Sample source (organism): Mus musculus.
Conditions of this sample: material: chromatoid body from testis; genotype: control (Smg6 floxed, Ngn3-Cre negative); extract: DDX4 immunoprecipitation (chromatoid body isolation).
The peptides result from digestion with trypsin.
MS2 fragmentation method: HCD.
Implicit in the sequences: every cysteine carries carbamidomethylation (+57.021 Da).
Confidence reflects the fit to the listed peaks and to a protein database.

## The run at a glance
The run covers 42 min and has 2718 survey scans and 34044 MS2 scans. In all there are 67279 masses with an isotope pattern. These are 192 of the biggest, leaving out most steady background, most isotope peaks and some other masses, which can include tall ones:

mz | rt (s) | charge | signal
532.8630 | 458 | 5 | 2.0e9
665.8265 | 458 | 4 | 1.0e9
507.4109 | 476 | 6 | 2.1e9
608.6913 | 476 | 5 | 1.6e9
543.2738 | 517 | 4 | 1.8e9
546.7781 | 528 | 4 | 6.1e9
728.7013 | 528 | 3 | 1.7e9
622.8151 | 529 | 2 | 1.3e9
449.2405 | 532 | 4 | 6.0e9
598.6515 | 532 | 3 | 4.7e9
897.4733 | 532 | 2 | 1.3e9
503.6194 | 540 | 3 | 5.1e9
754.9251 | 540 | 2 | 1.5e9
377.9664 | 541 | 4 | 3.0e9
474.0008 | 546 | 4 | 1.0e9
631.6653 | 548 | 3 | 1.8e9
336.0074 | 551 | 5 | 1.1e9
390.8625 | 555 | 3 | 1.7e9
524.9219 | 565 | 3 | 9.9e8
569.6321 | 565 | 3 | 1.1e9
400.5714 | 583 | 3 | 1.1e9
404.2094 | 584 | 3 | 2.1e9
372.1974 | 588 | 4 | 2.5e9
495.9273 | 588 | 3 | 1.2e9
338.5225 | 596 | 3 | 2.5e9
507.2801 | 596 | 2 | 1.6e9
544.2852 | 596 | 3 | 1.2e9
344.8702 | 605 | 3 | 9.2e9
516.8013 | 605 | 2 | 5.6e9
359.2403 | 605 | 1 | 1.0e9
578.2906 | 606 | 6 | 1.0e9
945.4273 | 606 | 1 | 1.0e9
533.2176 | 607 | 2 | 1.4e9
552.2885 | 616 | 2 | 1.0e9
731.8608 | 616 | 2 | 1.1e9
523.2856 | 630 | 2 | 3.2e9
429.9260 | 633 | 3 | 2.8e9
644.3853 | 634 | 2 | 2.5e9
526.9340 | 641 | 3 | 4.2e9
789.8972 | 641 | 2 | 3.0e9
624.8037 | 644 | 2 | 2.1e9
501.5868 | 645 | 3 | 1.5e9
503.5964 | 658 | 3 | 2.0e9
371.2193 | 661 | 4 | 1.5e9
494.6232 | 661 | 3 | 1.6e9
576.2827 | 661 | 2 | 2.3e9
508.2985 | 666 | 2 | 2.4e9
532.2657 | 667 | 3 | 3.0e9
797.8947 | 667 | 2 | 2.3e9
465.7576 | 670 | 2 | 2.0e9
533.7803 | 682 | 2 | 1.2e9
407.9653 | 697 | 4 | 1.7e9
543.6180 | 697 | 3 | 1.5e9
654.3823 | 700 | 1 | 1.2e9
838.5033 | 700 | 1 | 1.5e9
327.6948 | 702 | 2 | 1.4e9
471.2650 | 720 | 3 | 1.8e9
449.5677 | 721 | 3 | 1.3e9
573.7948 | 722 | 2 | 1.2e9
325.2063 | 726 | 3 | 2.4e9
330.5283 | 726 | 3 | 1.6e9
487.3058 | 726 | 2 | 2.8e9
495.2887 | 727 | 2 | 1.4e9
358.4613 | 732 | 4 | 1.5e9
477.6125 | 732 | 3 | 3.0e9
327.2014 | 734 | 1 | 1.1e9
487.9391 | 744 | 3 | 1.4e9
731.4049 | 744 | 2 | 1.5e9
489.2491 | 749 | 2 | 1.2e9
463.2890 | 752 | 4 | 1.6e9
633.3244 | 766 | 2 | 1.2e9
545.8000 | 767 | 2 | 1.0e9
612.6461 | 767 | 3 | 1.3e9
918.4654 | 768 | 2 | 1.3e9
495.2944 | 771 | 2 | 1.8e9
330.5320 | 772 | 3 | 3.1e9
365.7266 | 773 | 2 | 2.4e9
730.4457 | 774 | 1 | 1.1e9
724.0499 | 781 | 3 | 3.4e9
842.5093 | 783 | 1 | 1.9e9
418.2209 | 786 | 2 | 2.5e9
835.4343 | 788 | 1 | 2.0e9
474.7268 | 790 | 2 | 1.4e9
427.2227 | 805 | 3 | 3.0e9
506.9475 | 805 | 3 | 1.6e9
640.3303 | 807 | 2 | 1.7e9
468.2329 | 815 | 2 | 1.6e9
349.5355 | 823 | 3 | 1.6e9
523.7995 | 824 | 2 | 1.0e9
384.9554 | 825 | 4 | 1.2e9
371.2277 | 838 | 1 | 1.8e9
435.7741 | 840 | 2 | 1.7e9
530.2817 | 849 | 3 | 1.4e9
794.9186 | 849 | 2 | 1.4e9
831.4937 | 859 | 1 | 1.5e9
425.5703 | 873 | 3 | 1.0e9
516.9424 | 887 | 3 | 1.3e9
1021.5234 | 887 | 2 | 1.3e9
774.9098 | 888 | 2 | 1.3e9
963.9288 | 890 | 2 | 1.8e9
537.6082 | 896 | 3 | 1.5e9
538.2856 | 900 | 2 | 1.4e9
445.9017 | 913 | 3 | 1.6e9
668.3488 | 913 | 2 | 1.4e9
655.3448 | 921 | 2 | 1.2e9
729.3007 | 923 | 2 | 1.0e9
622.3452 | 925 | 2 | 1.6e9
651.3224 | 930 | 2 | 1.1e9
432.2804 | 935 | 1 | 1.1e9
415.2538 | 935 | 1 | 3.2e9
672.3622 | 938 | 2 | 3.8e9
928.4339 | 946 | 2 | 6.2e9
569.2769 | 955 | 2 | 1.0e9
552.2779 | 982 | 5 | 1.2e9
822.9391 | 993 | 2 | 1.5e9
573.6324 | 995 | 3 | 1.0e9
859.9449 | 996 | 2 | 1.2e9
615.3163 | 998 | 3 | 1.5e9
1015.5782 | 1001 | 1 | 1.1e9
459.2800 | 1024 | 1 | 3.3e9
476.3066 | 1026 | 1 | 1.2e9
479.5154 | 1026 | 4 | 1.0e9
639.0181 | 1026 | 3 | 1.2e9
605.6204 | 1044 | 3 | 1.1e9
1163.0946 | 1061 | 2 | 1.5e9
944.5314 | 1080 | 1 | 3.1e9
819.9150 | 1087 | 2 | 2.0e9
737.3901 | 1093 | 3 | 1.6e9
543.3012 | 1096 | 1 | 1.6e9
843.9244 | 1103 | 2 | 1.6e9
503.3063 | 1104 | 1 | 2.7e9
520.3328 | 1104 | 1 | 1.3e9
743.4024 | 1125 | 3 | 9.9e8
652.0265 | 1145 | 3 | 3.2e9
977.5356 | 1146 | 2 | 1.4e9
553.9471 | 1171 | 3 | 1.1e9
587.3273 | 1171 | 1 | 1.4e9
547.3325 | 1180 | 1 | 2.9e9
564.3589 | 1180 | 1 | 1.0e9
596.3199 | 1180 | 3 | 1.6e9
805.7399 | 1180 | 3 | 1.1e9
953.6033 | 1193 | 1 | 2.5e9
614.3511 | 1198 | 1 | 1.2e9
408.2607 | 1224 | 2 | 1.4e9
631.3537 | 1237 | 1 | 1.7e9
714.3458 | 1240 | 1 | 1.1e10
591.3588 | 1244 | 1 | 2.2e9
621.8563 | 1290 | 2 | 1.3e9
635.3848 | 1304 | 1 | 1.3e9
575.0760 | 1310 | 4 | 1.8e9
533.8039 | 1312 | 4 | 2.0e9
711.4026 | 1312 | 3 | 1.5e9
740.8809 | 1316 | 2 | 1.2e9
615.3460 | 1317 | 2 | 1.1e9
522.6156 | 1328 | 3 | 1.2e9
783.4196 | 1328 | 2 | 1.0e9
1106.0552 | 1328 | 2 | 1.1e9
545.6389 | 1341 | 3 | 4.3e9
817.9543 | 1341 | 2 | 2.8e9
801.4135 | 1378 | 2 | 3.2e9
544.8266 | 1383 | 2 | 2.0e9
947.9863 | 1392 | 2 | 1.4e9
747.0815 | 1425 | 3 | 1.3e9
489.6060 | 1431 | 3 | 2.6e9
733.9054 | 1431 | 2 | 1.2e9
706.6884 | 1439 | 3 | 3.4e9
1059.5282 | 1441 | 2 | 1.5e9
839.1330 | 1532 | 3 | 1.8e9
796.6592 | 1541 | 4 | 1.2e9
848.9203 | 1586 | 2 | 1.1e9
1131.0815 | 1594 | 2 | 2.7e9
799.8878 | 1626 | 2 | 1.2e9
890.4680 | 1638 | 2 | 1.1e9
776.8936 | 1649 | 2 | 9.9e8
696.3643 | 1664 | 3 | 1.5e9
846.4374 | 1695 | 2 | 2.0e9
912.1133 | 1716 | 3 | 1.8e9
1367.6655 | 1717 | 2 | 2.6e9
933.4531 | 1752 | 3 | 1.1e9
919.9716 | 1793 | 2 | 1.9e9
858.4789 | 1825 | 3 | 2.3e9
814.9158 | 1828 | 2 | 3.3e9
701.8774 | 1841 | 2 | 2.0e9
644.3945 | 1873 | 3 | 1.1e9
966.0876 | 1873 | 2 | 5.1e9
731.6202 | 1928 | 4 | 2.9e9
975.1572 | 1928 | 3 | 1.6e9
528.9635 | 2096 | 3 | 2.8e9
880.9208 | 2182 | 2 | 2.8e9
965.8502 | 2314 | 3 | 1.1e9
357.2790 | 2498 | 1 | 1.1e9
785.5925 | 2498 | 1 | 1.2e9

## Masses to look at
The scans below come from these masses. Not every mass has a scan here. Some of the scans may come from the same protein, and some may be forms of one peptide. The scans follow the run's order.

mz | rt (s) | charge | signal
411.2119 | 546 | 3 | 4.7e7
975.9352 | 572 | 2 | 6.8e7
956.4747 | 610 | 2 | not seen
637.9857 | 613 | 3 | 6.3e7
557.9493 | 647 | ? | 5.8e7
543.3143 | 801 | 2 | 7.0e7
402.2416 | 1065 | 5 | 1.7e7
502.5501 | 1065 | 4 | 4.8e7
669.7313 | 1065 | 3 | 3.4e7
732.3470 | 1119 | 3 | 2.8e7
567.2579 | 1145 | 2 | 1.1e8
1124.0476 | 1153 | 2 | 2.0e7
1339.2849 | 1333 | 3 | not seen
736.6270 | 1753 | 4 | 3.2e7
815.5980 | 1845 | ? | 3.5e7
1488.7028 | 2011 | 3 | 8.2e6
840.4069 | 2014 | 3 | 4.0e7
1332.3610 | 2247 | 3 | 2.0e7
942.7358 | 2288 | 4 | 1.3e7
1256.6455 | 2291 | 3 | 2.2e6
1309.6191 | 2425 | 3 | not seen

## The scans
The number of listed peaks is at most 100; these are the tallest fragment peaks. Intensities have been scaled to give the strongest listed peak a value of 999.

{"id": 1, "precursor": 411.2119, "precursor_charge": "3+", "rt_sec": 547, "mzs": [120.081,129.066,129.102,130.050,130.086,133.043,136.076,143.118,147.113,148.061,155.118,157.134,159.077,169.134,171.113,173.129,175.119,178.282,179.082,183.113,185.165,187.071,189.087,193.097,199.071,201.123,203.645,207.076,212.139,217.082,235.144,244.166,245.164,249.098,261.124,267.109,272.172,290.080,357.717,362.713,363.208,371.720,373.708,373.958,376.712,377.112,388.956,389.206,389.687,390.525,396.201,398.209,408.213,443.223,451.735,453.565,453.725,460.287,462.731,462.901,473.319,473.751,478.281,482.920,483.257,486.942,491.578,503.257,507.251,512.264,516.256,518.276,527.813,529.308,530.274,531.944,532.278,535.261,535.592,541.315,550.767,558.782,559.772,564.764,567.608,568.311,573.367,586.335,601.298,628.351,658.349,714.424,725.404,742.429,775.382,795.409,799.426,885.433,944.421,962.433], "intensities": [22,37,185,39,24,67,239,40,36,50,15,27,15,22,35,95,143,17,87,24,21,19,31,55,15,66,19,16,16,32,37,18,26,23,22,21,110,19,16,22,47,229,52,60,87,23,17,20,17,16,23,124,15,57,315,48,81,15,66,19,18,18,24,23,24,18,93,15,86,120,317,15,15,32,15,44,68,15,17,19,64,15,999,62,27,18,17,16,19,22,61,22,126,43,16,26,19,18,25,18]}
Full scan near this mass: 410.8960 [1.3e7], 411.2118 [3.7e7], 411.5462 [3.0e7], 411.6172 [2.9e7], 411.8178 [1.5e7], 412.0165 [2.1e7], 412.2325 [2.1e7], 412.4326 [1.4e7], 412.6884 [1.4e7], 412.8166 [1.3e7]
What each peak is: [(175.119, "y1"), (742.429, "y6"), (371.720, "y6²⁺"), (451.735, "y7²⁺"), (516.256, "y8²⁺"), (559.772, "y9²⁺"), (201.123, "b2"), (541.315, "y4-NH3"), (628.351, "y5-NH3"), (725.404, "y6-NH3"), (362.713, "y6-H2O²⁺"), (363.208, "y6-NH3²⁺"), (885.433, "y7-NH3"), (443.223, "y7-NH3²⁺"), (507.251, "y8-H2O²⁺"), (550.767, "y9-H2O²⁺"), (183.113, "b2-H2O"), (173.129, "a2"), (189.087, "int SE-CO"), (199.071, "int SE-H2O"), (217.082, "int SE"), (290.080, "int EC"), (377.112, "int SEC"), (133.043, "Imm-C(cam)")]
Ranked matches:
* LSECPSNLRR	very high
Protein: Glycosylphosphatidylinositol anchored molecule like 2 (Gml2, G5E8L7)

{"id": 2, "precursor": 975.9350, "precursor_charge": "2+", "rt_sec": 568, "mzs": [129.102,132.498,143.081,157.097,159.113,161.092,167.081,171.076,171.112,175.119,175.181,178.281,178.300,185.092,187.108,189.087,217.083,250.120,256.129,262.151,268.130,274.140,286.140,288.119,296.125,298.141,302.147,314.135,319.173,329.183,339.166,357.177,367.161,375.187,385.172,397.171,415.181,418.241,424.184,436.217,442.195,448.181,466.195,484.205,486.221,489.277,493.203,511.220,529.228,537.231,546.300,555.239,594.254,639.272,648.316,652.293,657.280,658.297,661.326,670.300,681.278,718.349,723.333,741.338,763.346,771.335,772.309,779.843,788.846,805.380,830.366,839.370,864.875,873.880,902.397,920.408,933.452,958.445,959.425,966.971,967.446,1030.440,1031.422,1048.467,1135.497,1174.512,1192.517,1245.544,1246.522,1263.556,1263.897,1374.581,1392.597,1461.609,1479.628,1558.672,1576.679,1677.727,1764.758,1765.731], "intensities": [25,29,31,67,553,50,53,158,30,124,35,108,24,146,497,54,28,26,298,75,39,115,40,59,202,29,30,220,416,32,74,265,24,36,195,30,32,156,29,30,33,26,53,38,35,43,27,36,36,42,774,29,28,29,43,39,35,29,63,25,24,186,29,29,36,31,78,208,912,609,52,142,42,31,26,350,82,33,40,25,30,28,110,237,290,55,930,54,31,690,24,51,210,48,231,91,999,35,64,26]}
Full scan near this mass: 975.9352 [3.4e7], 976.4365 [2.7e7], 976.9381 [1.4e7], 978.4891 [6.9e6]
What each peak is: [(175.119, "y1"), (262.151, "y2"), (319.173, "y3"), (418.241, "y4"), (489.277, "y5"), (546.300, "y6"), (661.326, "y7"), (718.349, "y8"), (805.380, "y9"), (920.408, "y10"), (1048.467, "y11"), (1135.497, "y12"), (1192.517, "y13"), (1263.556, "y14"), (1392.597, "y15"), (1479.628, "y16"), (1576.679, "y17"), (788.846, "y17²⁺"), (1677.727, "y18"), (839.370, "y18²⁺"), (1764.758, "y19"), (187.108, "b2"), (274.140, "b3"), (375.187, "b4"), (302.147, "y3-NH3"), (902.397, "y10-H2O"), (1174.512, "y13-H2O"), (1245.544, "y14-H2O"), (1246.522, "y14-NH3"), (1374.581, "y15-H2O"), (1461.609, "y16-H2O"), (1558.672, "y17-H2O"), (779.843, "y17-H2O²⁺"), (830.366, "y18-H2O²⁺"), (873.880, "y19-H2O²⁺"), (256.129, "b3-H2O"), (357.177, "b4-H2O"), (670.300, "b7-H2O"), (741.338, "b8-H2O"), (159.113, "a2"), (129.102, "int VG-CO"), (157.097, "int VG"), (161.092, "int ST-CO"), (167.081, "int PS-H2O"), (171.076, "int ST-H2O"), (171.112, "int AV"), (185.092, "int PS"), (189.087, "int ST"), (217.083, "int SE"), (268.130, "int STP-H2O"), (286.140, "int STP"), (288.119, "int SEA"), (296.125, "int PSE-H2O"), (314.135, "int PSE"), (385.172, "int PSEA"), (415.181, "int TPSE"), (442.195, "int PSEAG"), (529.228, "int PSEAGS")]
Ranked matches:
* SVSTPSEAGSQDSGDGAVGSR	very high
Protein: Cytoplasmic dynein 1 intermediate chain 2 (Dync1i2, O88487)

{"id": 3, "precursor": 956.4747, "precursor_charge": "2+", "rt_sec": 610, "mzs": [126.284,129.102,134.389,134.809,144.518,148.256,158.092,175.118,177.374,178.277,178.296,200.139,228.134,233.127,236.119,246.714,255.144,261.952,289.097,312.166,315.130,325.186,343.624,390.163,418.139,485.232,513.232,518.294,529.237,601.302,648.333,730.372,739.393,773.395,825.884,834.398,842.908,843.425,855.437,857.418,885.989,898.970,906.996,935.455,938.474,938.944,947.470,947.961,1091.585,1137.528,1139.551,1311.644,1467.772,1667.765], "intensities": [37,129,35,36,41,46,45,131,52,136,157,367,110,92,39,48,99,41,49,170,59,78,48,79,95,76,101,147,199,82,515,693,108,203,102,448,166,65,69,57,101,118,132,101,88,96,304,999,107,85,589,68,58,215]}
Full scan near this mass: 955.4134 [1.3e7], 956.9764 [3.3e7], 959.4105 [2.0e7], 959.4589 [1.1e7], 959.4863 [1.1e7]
What each peak is: [(175.118, "y1"), (601.302, "y6"), (857.418, "y8"), (1139.551, "y11"), (648.333, "y12²⁺"), (842.908, "y15²⁺"), (228.134, "b2"), (325.186, "b3"), (773.395, "b6"), (1311.644, "b11"), (158.092, "y1-NH3"), (255.144, "y2-NH3"), (312.166, "y3-NH3"), (1667.765, "y15-NH3"), (834.398, "y15-NH3²⁺"), (200.139, "a2"), (947.470, "precursor-H2O²⁺"), (947.961, "precursor-NH3²⁺"), (390.163, "int PYE")]
Ranked matches:
* NLPYERPGQQQSGQGPR	high
Protein: PAS domain containing repressor 1 (Pasd1, J9JI72)

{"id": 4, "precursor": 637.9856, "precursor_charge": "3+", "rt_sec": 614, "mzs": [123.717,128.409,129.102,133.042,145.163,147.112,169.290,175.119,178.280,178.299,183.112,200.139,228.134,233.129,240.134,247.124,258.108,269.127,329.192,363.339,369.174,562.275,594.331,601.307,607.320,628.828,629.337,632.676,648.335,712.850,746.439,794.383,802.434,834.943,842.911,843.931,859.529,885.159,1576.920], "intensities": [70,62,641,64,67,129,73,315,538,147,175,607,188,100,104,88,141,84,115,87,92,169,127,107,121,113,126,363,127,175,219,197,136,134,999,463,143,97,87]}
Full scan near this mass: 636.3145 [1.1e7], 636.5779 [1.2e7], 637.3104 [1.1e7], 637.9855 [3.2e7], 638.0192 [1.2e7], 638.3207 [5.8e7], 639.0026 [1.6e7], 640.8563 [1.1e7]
The same neutral mass as scan 3, in a different charge state and at about the same time. Shared peaks include that scan's b2, y1, y6, y12²⁺ and y15²⁺.
What each peak is: [(175.119, "y1"), (329.192, "y3"), (601.307, "y6"), (648.335, "y12²⁺"), (712.850, "y13²⁺"), (794.383, "y14²⁺"), (842.911, "y15²⁺"), (562.275, "y15³⁺"), (228.134, "b2"), (200.139, "a2")]
Ranked matches:
* NLPYERPGQQQSGQGPR	high
Protein: PAS domain containing repressor 1 (Pasd1, J9JI72)

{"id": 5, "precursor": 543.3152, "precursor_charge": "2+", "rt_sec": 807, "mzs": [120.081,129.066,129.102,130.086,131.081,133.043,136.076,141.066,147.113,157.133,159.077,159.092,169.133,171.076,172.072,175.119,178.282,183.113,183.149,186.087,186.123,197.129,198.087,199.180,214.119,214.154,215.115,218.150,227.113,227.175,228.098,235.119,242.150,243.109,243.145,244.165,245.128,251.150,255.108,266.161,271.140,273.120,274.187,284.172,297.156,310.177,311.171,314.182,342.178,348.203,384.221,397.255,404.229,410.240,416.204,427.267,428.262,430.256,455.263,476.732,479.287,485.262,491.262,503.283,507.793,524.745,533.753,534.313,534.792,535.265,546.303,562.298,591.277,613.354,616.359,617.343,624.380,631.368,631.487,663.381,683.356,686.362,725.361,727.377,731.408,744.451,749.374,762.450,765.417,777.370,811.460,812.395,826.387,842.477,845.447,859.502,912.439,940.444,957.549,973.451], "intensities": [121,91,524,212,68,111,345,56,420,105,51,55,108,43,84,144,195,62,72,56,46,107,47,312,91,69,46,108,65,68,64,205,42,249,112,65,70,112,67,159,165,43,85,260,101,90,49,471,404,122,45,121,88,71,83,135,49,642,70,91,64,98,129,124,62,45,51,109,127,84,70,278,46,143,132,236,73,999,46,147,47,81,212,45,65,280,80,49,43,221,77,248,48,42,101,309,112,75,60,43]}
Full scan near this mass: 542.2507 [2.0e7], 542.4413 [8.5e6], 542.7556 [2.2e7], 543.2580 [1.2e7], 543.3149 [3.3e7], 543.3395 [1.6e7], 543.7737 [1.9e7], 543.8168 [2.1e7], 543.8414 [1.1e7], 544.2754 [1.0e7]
What each peak is: [(147.113, "y1"), (284.172, "y2"), (534.313, "y4"), (186.087, "b2"), (243.109, "b3"), (129.102, "y1-H2O"), (130.086, "y1-NH3"), (266.161, "y2-H2O"), (215.115, "a3")]
Ranked matches:
* NAGPVLIHHK	low
Protein: Zinc finger protein 582 (Zfp582, A0A1B0GSS6), if the peptide is right

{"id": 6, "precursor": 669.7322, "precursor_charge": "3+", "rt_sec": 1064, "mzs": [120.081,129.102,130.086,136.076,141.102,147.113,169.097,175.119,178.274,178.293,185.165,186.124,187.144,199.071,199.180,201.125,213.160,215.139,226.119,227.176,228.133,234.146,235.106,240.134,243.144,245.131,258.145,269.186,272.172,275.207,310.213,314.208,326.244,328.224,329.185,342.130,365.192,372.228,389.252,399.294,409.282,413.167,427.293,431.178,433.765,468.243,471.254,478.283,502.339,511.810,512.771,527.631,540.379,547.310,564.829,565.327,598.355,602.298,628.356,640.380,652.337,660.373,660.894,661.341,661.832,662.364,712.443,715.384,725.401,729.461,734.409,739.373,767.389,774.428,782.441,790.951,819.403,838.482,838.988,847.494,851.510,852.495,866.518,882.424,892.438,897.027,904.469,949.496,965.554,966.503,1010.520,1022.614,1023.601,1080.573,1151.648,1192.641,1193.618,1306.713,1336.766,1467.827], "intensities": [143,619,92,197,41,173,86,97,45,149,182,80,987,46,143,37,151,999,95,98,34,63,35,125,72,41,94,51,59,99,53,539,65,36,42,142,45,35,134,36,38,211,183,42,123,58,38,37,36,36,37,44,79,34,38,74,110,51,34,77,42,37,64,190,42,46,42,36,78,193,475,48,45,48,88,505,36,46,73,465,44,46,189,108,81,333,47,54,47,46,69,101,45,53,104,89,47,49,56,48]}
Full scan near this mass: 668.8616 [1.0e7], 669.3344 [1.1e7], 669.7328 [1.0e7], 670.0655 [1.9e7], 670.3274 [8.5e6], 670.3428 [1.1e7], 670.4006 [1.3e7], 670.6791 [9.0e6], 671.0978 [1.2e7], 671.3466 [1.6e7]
What each peak is: [(147.113, "y1"), (275.207, "y2"), (389.252, "y3"), (502.339, "y4"), (729.461, "y7"), (866.518, "y8"), (433.765, "y8²⁺"), (1022.614, "y10"), (511.810, "y10²⁺"), (1151.648, "y11"), (640.380, "y12²⁺"), (1336.766, "y13"), (1467.827, "y14"), (734.409, "y14²⁺"), (790.951, "y15²⁺"), (847.494, "y16²⁺"), (565.327, "y16³⁺"), (897.027, "y17²⁺"), (598.355, "y17³⁺"), (215.139, "b2"), (314.208, "b3"), (427.293, "b4"), (540.379, "b5"), (129.102, "y1-H2O"), (130.086, "y1-NH3"), (372.228, "y3-NH3"), (712.443, "y7-NH3"), (660.373, "y13-NH3²⁺"), (725.401, "y14-H2O²⁺"), (782.441, "y15-NH3²⁺"), (838.482, "y16-H2O²⁺"), (838.988, "y16-NH3²⁺"), (409.282, "b4-H2O"), (187.144, "a2"), (399.294, "a4"), (185.165, "int LV-CO"), (186.124, "int GK"), (199.180, "int LL-CO"), (213.160, "int LV"), (227.176, "int LL"), (228.133, "int IN"), (240.134, "int KE-H2O"), (243.144, "int NK"), (245.131, "int LM"), (258.145, "int KE"), (326.244, "int LVL"), (365.192, "int HGGL")]
Ranked matches:
* TLVLLMGKEGVHGGLINKK	very high
Protein: Profilin-1 (Pfn1, P62962)

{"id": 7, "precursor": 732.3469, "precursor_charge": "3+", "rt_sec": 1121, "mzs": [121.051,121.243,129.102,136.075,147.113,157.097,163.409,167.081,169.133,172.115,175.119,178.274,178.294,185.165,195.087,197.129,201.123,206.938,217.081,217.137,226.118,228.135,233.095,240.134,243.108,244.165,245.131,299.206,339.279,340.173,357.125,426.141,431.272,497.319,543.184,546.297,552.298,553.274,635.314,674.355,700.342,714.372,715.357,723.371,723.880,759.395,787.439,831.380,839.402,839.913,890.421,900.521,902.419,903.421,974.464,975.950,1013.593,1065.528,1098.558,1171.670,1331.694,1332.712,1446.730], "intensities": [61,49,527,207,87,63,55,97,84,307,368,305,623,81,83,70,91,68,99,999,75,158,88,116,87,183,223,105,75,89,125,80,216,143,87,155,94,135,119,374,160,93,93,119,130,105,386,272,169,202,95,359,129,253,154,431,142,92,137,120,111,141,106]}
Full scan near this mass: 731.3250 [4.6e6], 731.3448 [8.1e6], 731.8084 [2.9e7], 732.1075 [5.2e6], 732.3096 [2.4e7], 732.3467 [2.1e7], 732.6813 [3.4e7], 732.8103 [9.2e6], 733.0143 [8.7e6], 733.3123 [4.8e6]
What each peak is: [(175.119, "y1"), (431.272, "y3"), (546.297, "y4"), (674.355, "y5"), (787.439, "y6"), (900.521, "y7"), (1171.670, "y10"), (1331.694, "y11"), (1446.730, "y12"), (839.402, "y14²⁺"), (975.950, "y17²⁺"), (245.131, "b2"), (715.357, "y12-NH3²⁺"), (217.137, "a2"), (217.081, "int DT")]
Ranked matches:
* MLGDTCADCGTILLQDKQR	very high
Protein: Protein ZNRD2 (Znrd2, P56873)

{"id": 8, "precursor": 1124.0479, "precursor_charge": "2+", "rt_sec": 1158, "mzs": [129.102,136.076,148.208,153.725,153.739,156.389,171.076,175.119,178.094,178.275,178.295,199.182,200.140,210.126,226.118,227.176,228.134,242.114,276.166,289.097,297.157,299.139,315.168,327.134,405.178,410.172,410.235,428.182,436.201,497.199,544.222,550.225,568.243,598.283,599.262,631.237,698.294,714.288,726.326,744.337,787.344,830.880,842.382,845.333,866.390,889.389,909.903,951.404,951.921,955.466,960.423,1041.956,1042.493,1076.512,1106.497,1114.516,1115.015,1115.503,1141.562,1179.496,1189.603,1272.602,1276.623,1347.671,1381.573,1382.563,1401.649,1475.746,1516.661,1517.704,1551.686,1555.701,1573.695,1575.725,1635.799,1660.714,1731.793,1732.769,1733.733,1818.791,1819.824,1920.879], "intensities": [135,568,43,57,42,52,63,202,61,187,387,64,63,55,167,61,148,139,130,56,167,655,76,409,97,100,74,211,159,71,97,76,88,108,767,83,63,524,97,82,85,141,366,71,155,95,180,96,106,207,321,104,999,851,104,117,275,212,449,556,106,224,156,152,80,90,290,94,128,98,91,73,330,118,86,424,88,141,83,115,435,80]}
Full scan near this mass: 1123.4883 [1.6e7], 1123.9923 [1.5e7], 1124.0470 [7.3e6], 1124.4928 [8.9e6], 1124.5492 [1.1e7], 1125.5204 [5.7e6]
What each peak is: [(175.119, "y1"), (1076.512, "y10"), (1189.603, "y11"), (1276.623, "y12"), (1347.671, "y13"), (1475.746, "y14"), (1819.824, "y17"), (228.134, "b2"), (315.168, "b3"), (210.126, "b2-H2O"), (297.157, "b3-H2O"), (410.235, "b4-H2O"), (200.140, "a2")]
Ranked matches:
* QVSLPSCQASLPSCQASALSR	high
Protein: PAS domain containing repressor 1 (Pasd1, J9JI72)
Probable co-eluting peptide: YYTSASGDEMVSLKDYCTR [z=2] - y2 276.166, b2 327.134, b3 428.182, y3 436.201, y4 599.262, y5 714.288, y6 842.382, b8 845.333, y7 955.466, y8 1042.493, y9 1141.562, y10 1272.602, y11 1401.649, y13 1573.695, y16 1818.791

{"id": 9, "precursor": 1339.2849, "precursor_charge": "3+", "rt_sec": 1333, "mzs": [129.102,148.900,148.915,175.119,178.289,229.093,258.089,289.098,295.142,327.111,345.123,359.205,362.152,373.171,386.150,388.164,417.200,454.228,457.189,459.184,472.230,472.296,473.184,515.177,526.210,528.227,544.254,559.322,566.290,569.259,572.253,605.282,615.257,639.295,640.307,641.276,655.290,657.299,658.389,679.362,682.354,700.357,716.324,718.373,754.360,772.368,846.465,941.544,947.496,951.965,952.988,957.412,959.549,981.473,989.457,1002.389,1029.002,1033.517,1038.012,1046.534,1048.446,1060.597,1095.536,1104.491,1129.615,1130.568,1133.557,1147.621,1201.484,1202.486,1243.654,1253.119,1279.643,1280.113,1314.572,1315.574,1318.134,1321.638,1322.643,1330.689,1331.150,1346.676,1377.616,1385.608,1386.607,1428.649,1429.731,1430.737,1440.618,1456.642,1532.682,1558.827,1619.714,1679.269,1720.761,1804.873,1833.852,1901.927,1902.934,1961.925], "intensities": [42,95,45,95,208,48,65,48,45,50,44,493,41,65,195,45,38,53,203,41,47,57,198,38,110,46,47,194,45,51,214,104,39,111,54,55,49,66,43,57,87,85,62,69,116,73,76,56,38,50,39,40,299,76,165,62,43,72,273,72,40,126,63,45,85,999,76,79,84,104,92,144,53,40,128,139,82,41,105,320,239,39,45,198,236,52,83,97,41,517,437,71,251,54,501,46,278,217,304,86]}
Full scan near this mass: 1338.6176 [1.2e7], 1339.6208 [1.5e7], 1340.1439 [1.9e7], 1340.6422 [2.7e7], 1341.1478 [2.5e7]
What each peak is: [(175.119, "y1"), (359.205, "y3"), (472.296, "y4"), (559.322, "y5"), (658.389, "y6"), (1033.517, "y9"), (1130.568, "y10"), (1243.654, "y11"), (1330.689, "y12"), (1429.731, "y13"), (1804.873, "y16"), (1901.927, "y17"), (1280.113, "y23²⁺"), (1002.389, "b9"), (1201.484, "b11"), (1314.572, "b12"), (1385.608, "b13"), (1456.642, "b14"), (957.412, "b18²⁺"), (1386.607, "b26²⁺"), (1679.269, "b31²⁺"), (1048.446, "b20-H2O²⁺"), (1377.616, "b26-H2O²⁺"), (1428.649, "a14"), (345.123, "int PSC"), (473.184, "int PSCQ"), (572.253, "int PSCQV"), (1202.486, "b11 M+1"), (1315.574, "b12 M+1"), (1430.737, "y13 M+1"), (1902.934, "y17 M+1")]
Ranked matches:
* SCQEMAASHQALAAPCQ(deam)ASLPSCQVSLPSCQVSLPSR at M+1	moderate
* SCQEMAASHQALAAPCQASLPSCQVSLPSCQVSLPSR at M+2	very low
* SCQEMAASHQALAAPCQASLPSCQ(deam)VSLPSCQVSLPSR at M+1	very low
The extra dalton could be deamidation or an isotope peak.
Protein: PAS domain containing repressor 1 (Pasd1, J9JI72)

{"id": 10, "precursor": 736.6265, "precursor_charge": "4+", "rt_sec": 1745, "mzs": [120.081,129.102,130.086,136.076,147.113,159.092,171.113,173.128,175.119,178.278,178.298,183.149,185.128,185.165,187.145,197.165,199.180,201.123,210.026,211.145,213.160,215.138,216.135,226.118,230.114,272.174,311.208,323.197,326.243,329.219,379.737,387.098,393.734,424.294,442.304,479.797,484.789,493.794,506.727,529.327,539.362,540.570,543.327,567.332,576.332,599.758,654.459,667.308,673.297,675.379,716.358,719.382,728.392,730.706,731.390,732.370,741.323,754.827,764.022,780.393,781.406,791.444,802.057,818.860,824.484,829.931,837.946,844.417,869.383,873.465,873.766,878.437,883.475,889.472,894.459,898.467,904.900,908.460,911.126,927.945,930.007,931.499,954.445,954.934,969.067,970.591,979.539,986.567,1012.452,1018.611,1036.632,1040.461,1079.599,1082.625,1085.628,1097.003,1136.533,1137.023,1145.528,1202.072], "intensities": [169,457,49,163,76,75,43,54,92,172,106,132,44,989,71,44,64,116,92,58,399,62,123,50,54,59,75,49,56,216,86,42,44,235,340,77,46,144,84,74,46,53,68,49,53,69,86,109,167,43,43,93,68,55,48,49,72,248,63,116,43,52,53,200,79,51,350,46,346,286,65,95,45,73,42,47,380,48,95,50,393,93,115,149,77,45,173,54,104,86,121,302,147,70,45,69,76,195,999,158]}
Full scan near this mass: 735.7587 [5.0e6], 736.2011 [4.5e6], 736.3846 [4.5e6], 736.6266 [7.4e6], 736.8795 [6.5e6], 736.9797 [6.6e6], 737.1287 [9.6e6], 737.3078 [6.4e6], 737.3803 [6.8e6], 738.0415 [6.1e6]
What each peak is: [(175.119, "y1"), (741.323, "y6"), (1012.452, "y8"), (506.727, "y8²⁺"), (599.758, "y10²⁺"), (673.297, "y11²⁺"), (754.827, "y12²⁺"), (818.860, "y13²⁺"), (869.383, "y14²⁺"), (904.900, "y15²⁺"), (954.445, "y16²⁺"), (1040.461, "y18²⁺"), (1097.003, "y19²⁺"), (1145.528, "y20²⁺"), (764.022, "y20³⁺"), (1202.072, "y21²⁺"), (844.417, "y22³⁺"), (911.126, "y24³⁺"), (213.160, "b2"), (326.243, "b3"), (654.459, "b6"), (1136.533, "y20-H2O²⁺"), (1137.023, "y20-NH3²⁺"), (424.294, "b8-NH3²⁺"), (791.444, "b15-NH3²⁺"), (185.165, "a2"), (732.370, "precursor-NH3⁴⁺"), (171.113, "int IG"), (173.128, "int LS-CO"), (183.149, "int LP-CO"), (201.123, "int LS"), (211.145, "int LP"), (216.135, "int SK"), (230.114, "int TQ"), (311.208, "int LSK-H2O"), (329.219, "int LSK"), (442.304, "int ILSK"), (120.081, "Imm-F"), (136.076, "Imm-Y")]
Ranked matches:
* VILSKLPIGDVATQYFADRDMFCAGR	very high
Protein: T-complex protein 1 subunit eta (Cct7, P80313)

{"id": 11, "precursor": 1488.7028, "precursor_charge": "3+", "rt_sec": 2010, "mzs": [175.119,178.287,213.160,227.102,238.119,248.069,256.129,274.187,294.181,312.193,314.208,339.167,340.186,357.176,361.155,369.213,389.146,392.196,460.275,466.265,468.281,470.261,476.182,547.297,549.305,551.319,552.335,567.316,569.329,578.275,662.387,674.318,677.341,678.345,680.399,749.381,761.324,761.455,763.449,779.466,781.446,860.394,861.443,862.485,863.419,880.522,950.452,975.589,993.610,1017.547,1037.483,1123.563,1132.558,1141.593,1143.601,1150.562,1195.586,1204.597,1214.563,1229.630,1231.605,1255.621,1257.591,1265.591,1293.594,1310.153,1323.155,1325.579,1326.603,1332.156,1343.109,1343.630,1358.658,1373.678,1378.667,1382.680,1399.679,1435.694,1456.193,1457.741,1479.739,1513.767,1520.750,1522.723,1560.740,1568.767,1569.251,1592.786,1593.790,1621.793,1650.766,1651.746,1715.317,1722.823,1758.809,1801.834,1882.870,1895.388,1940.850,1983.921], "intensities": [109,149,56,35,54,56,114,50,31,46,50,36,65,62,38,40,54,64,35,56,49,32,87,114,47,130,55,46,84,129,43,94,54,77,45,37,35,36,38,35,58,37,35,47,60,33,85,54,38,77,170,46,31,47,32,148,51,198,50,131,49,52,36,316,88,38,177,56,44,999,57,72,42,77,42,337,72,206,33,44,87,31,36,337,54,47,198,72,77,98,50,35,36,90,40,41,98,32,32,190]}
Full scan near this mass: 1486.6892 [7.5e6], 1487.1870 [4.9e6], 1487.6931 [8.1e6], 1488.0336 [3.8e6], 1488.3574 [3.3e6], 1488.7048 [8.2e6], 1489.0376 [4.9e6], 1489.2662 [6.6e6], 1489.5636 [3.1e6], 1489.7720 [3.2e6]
What each peak is: [(392.196, "y3"), (578.275, "y4"), (677.341, "y5"), (1017.547, "y9"), (1229.630, "y11"), (1358.658, "y12"), (1592.786, "y14"), (1214.563, "y21²⁺"), (1293.594, "y23²⁺"), (1343.109, "y24²⁺"), (1456.193, "y26²⁺"), (1569.251, "y28²⁺"), (1650.766, "y29²⁺"), (1801.834, "y32²⁺"), (674.318, "b6"), (860.394, "b7"), (1325.579, "b11"), (1560.740, "y28-NH3²⁺"), (678.345, "y5 M+1"), (1593.790, "y14 M+1")]
Ranked matches:
* VVSCLDWSSQYPELLVASYNNN(deam)EEAPHEPDGVALVWNMK at M+2	very low
* VVSCLDWSSQYPELLVASYNN(deam)NEEAPHEPDGVALVWNMK at M+2	very low
* VVSCLDWSSQYPELLVASYN(deam)NNEEAPHEPDGVALVWNMK at M+2	very low
Protein: Cytoplasmic dynein 1 intermediate chain 2 (Dync1i2, O88487)

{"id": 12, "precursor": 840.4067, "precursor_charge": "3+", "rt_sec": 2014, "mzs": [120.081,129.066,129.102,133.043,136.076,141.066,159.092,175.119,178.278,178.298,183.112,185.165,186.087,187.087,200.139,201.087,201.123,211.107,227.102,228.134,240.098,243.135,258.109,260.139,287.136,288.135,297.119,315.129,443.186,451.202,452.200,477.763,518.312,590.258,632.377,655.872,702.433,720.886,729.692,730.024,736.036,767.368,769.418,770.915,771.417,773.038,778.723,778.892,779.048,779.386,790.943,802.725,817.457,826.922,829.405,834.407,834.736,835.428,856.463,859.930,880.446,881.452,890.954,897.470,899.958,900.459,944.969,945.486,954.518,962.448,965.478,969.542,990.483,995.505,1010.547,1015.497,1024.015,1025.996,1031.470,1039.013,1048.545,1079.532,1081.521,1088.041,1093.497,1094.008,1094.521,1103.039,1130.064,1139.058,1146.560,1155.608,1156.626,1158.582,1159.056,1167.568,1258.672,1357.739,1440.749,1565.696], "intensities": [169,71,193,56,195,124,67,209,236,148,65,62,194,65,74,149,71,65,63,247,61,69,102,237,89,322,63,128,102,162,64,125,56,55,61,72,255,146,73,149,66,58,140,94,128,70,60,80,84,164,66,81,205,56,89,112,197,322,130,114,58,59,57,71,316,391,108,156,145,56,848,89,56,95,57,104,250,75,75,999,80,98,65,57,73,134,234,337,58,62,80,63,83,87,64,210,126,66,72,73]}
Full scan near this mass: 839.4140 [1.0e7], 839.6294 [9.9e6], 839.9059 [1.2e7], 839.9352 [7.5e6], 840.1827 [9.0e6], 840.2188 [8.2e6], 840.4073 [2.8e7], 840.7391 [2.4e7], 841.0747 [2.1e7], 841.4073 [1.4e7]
What each peak is: [(175.119, "y1"), (518.312, "y4"), (702.433, "y6"), (817.457, "y7"), (954.518, "y8"), (477.763, "y8²⁺"), (655.872, "y11²⁺"), (770.915, "y13²⁺"), (835.428, "y14²⁺"), (899.958, "y15²⁺"), (965.478, "y16²⁺"), (1039.013, "y17²⁺"), (1103.039, "y18²⁺"), (1167.568, "y19²⁺"), (186.087, "b3"), (315.129, "b4"), (443.186, "b5"), (590.258, "b6"), (1565.696, "b14"), (826.922, "y14-NH3²⁺"), (890.954, "y15-H2O²⁺"), (1094.521, "y18-NH3²⁺"), (1159.056, "y19-NH3²⁺"), (297.119, "b4-H2O"), (287.136, "a4"), (834.407, "precursor-H2O³⁺"), (834.736, "precursor-NH3³⁺"), (129.066, "int GA"), (183.112, "int SL-H2O"), (201.087, "int AE"), (201.123, "int SL"), (240.098, "int EQ-H2O"), (258.109, "int EQ"), (120.081, "Imm-F"), (771.417, "y13²⁺ M+1"), (900.459, "y15²⁺ M+1")]
Ranked matches:
* GGAEQFMEETERSLHDAIMIVR	very high
Protein: T-complex protein 1 subunit eta (Cct7, P80313)

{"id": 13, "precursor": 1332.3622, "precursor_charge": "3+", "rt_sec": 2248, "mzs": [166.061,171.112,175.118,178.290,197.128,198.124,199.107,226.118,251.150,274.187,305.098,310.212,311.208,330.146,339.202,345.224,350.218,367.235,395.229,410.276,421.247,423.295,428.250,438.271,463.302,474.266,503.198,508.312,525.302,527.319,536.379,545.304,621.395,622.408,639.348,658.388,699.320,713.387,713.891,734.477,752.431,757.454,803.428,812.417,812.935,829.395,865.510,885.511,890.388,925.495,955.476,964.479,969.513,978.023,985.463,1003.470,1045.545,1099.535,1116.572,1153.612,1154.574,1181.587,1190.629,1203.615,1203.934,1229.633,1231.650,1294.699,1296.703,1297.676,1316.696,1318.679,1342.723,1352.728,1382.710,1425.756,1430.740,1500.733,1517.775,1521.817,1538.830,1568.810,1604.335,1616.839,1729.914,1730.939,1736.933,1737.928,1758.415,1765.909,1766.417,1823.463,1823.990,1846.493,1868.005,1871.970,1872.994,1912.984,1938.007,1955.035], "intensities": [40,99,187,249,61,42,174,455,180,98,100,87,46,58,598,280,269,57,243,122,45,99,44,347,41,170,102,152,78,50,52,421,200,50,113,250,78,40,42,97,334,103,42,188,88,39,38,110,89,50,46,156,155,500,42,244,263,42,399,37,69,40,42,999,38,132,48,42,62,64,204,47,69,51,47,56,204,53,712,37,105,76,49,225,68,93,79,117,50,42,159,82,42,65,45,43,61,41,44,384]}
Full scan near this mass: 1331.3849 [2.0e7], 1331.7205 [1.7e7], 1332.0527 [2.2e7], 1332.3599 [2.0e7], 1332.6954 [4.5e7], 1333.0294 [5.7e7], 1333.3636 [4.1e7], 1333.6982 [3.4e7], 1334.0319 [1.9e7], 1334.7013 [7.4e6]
What each peak is: [(175.118, "y1"), (274.187, "y2"), (345.224, "y3"), (474.266, "y4"), (545.304, "y5"), (658.388, "y6"), (757.454, "y7"), (885.511, "y8"), (1045.545, "y9"), (1116.572, "y10"), (1203.615, "y11"), (1316.696, "y12"), (1430.740, "y13"), (1517.775, "y14"), (1616.839, "y15"), (1729.914, "y16"), (1955.035, "y18"), (978.023, "y18²⁺"), (305.098, "b2"), (503.198, "b4"), (699.320, "b6"), (925.495, "b8"), (1352.728, "b12"), (1568.810, "b14"), (964.479, "b18²⁺"), (1500.733, "y14-NH3"), (1938.007, "y18-NH3"), (969.513, "y18-NH3²⁺"), (1737.928, "y33-H2O²⁺"), (639.348, "b11-H2O²⁺"), (955.476, "b18-H2O²⁺"), (171.112, "int GI"), (197.128, "int PV"), (198.124, "int PQ-CO"), (199.107, "int PT"), (226.118, "int PQ"), (310.212, "int PVI"), (330.146, "int MPT"), (339.202, "int IPQ"), (395.229, "int PTPV"), (423.295, "int PVIL"), (428.250, "int LKEG"), (438.271, "int PQLV"), (508.312, "int PTPVI"), (525.302, "int PQLVS"), (536.379, "int PVILL"), (621.395, "int PTPVIL")]
Ranked matches:
* (ac)-MMPTPVILLKEGTDSSQGIPQLVSNISACQVIAEAVR	very high
Protein: T-complex protein 1 subunit eta (Cct7, P80313)

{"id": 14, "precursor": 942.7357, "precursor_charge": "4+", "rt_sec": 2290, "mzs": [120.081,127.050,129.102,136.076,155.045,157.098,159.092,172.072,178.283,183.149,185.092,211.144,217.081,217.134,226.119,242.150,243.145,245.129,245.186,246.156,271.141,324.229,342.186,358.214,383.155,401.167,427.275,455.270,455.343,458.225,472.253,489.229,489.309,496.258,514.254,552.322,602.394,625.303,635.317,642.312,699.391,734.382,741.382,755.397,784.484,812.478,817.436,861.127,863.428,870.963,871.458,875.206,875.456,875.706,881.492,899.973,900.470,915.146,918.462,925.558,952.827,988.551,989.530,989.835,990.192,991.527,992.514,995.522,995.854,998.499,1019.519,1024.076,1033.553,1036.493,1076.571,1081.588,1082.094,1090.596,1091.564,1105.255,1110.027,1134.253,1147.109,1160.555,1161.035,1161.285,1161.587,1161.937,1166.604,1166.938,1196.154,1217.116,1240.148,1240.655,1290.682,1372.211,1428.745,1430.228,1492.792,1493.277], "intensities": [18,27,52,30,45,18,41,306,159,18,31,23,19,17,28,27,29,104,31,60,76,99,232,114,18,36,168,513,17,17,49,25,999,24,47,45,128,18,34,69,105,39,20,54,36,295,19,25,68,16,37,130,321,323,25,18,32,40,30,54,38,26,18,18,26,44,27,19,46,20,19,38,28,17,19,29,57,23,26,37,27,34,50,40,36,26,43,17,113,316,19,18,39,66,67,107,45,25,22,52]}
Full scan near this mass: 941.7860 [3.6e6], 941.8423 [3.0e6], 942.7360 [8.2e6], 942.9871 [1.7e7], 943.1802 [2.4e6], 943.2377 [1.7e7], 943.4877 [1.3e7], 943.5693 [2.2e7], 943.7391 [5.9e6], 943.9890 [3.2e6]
What each peak is: [(246.156, "y2"), (472.253, "y4"), (635.317, "y5"), (734.382, "y6"), (863.428, "y7"), (991.527, "y8"), (496.258, "y8²⁺"), (1090.596, "y9"), (817.436, "y14²⁺"), (881.492, "y15²⁺"), (988.551, "y17²⁺"), (1024.076, "y18²⁺"), (1081.588, "y19²⁺"), (1147.109, "y20²⁺"), (1240.148, "y21²⁺"), (1372.211, "y23²⁺"), (915.146, "y23³⁺"), (1428.745, "y24²⁺"), (952.827, "y24³⁺"), (1492.792, "y25²⁺"), (995.522, "y25³⁺"), (1105.255, "y28³⁺"), (1134.253, "y29³⁺"), (1166.604, "y30³⁺"), (875.206, "y30⁴⁺"), (899.973, "y31⁴⁺"), (172.072, "b2"), (271.141, "b3"), (155.045, "b2-NH3"), (243.145, "a3"), (401.167, "int PSSE"), (458.225, "int SELQ"), (514.254, "int PSSEL"), (642.312, "int PSSELQ"), (136.076, "Imm-Y"), (159.092, "Imm-W"), (875.456, "y30⁴⁺ M+1"), (875.706, "y30⁴⁺ M+2"), (995.854, "y25³⁺ M+1"), (1082.094, "y19²⁺ M+1"), (1166.938, "y30³⁺ M+1"), (1240.655, "y21²⁺ M+1")]
Ranked matches:
* GNVPSSELQIYTWMDATLKELTSLVKEVYPEAR	very high
Protein: Histone deacetylase complex subunit SAP18 (Sap18, O55128)

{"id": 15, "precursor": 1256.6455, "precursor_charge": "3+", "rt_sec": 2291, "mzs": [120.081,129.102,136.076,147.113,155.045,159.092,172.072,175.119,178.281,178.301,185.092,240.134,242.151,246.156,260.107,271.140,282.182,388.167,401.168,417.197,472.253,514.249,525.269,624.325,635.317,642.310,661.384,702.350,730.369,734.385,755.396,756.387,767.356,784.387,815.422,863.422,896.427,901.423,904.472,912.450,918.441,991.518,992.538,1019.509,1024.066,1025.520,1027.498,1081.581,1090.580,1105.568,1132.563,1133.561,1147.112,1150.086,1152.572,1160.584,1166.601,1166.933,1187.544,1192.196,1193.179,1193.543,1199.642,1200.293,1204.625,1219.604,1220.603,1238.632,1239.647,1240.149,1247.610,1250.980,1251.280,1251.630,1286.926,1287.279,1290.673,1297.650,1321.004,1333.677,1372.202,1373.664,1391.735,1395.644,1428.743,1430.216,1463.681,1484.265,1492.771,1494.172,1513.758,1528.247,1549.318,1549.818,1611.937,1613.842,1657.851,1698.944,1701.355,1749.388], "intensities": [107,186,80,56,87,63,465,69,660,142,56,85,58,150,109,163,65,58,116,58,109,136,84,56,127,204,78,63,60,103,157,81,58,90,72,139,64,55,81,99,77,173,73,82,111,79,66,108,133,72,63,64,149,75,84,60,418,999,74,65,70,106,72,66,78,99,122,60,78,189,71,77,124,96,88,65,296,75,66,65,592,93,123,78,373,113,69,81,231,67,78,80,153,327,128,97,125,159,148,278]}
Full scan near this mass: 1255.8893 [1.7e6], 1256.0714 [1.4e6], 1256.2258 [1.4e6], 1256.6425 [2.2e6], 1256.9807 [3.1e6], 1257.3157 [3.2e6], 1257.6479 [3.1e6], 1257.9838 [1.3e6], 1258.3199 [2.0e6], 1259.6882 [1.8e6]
Same neutral mass as scan 14, at another charge and at about the same time. The peaks in common include scan 14's y18²⁺, y19²⁺, y20²⁺, y21²⁺, y23²⁺, y24²⁺, y25²⁺ and y30³⁺.
What each peak is: [(175.119, "y1"), (246.156, "y2"), (472.253, "y4"), (635.317, "y5"), (734.385, "y6"), (863.422, "y7"), (991.518, "y8"), (1090.580, "y9"), (1391.735, "y12"), (1024.066, "y18²⁺"), (1081.581, "y19²⁺"), (1147.112, "y20²⁺"), (1240.149, "y21²⁺"), (1290.673, "y22²⁺"), (1372.202, "y23²⁺"), (1428.743, "y24²⁺"), (1492.771, "y25²⁺"), (1549.318, "y26²⁺"), (1613.842, "y27²⁺"), (1749.388, "y30²⁺"), (1166.601, "y30³⁺"), (172.072, "b2"), (271.140, "b3"), (784.387, "b8"), (912.450, "b9"), (1025.520, "b10"), (1132.563, "b20²⁺"), (1484.265, "y25-NH3²⁺"), (155.045, "b2-NH3"), (767.356, "b8-NH3"), (756.387, "a8"), (1250.980, "precursor-NH3³⁺"), (401.168, "int PSSE"), (417.197, "int SSEL"), (514.249, "int PSSEL"), (642.310, "int PSSELQ"), (136.076, "Imm-Y"), (159.092, "Imm-W"), (1166.933, "y30³⁺ M+1"), (1549.818, "y26²⁺ M+1")]
Ranked matches:
* GNVPSSELQIYTWMDATLKELTSLVKEVYPEAR	very high
Protein: Histone deacetylase complex subunit SAP18 (Sap18, O55128)

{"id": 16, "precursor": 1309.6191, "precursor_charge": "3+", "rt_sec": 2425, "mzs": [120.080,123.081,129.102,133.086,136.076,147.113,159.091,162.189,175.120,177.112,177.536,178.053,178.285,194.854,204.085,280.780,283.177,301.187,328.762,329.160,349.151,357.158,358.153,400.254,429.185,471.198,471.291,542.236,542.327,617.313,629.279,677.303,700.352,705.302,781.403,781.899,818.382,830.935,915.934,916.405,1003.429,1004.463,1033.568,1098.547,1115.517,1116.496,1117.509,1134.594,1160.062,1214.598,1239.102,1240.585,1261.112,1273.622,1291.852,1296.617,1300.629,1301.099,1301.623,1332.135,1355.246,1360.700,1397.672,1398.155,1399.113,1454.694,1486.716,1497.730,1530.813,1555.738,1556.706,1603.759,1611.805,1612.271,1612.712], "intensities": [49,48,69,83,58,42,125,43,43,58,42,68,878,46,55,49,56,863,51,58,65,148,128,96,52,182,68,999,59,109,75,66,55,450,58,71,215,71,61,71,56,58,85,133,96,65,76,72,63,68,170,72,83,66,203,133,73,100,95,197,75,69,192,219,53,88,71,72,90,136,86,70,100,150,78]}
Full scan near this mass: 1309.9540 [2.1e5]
What each peak is: [(147.113, "y1"), (301.187, "y3"), (400.254, "y4"), (471.291, "y5"), (542.327, "y6"), (781.403, "y15²⁺"), (830.935, "y16²⁺"), (1160.062, "y22²⁺"), (1239.102, "y24²⁺"), (1296.617, "y25²⁺"), (1332.135, "y26²⁺"), (1397.672, "y27²⁺"), (1497.730, "y29²⁺"), (1611.805, "y31²⁺"), (357.158, "b3"), (471.198, "b4"), (542.236, "b5"), (705.302, "b6"), (818.382, "b7"), (129.102, "y1-H2O"), (283.177, "y3-H2O"), (1003.429, "b9-NH3"), (1115.517, "b10-H2O"), (1116.496, "b10-NH3"), (329.160, "a3"), (677.303, "a6"), (349.151, "int NAY"), (358.153, "int GWN"), (429.185, "int GWNA"), (136.076, "Imm-Y"), (159.091, "Imm-W"), (781.899, "y15²⁺ M+1")]
Ranked matches:
* (ac)-AGWNAYIDSLMADGTCQDAAIVGYKDSPSVWAAVPGK	very high
Protein: Profilin-1 (Pfn1, P62962)

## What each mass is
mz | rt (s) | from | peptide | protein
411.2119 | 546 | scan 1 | LSECPSNLRR | Gml2
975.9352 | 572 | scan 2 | SVSTPSEAGSQDSGDGAVGSR | Dync1i2
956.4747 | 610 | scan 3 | NLPYERPGQQQSGQGPR | Pasd1
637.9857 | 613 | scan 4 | NLPYERPGQQQSGQGPR | Pasd1
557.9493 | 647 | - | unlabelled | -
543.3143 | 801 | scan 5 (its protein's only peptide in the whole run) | NAGPVLIHHK (uncertain) | Zfp582, if the peptide is right (rests on one peptide)
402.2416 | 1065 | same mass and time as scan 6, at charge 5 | TLVLLMGKEGVHGGLINKK | Pfn1
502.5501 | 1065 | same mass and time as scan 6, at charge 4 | TLVLLMGKEGVHGGLINKK | Pfn1
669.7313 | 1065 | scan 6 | TLVLLMGKEGVHGGLINKK | Pfn1
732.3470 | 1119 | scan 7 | MLGDTCADCGTILLQDKQR | Znrd2
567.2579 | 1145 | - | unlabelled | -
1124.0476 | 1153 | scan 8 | QVSLPSCQASLPSCQASALSR | Pasd1
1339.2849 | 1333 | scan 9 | SCQEMAASHQALAAPCQ(deam)ASLPSCQVSLPSCQVSLPSR at M+1 (uncertain) | Pasd1
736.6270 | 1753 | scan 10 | VILSKLPIGDVATQYFADRDMFCAGR | Cct7
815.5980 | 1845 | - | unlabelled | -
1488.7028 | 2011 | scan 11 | VVSCLDWSSQYPELLVASYNNN(deam)EEAPHEPDGVALVWNMK at M+2 (uncertain) | Dync1i2
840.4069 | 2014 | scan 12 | GGAEQFMEETERSLHDAIMIVR | Cct7
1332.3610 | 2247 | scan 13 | (ac)-MMPTPVILLKEGTDSSQGIPQLVSNISACQVIAEAVR | Cct7
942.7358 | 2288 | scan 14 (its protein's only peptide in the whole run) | GNVPSSELQIYTWMDATLKELTSLVKEVYPEAR | Sap18 (rests on one peptide)
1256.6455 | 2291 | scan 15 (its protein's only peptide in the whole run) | GNVPSSELQIYTWMDATLKELTSLVKEVYPEAR | Sap18 (rests on one peptide)
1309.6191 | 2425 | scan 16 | (ac)-AGWNAYIDSLMADGTCQDAAIVGYKDSPSVWAAVPGK | Pfn1

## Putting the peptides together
- Scans 2 and 11: 2 peptides of Cytoplasmic dynein 1 intermediate chain 2 (Dync1i2, O88487). These scans cover residues 86-106 and 255-293 of its 612 residues.
- Scans 3, 4, 8 and 9: 3 peptides of PAS domain containing repressor 1 (Pasd1, J9JI72). These scans cover residues 560-576 and 632-689 of its 758 residues.
- Scans 6 and 16: 2 peptides of Profilin-1 (Pfn1, P62962). These scans cover residues 2-38 and 109-127 of its 140 residues.
- Scans 10, 12 and 13: 3 peptides of T-complex protein 1 subunit eta (Cct7, P80313). These scans cover residues 1-37, 288-313 and 376-397 of its 544 residues.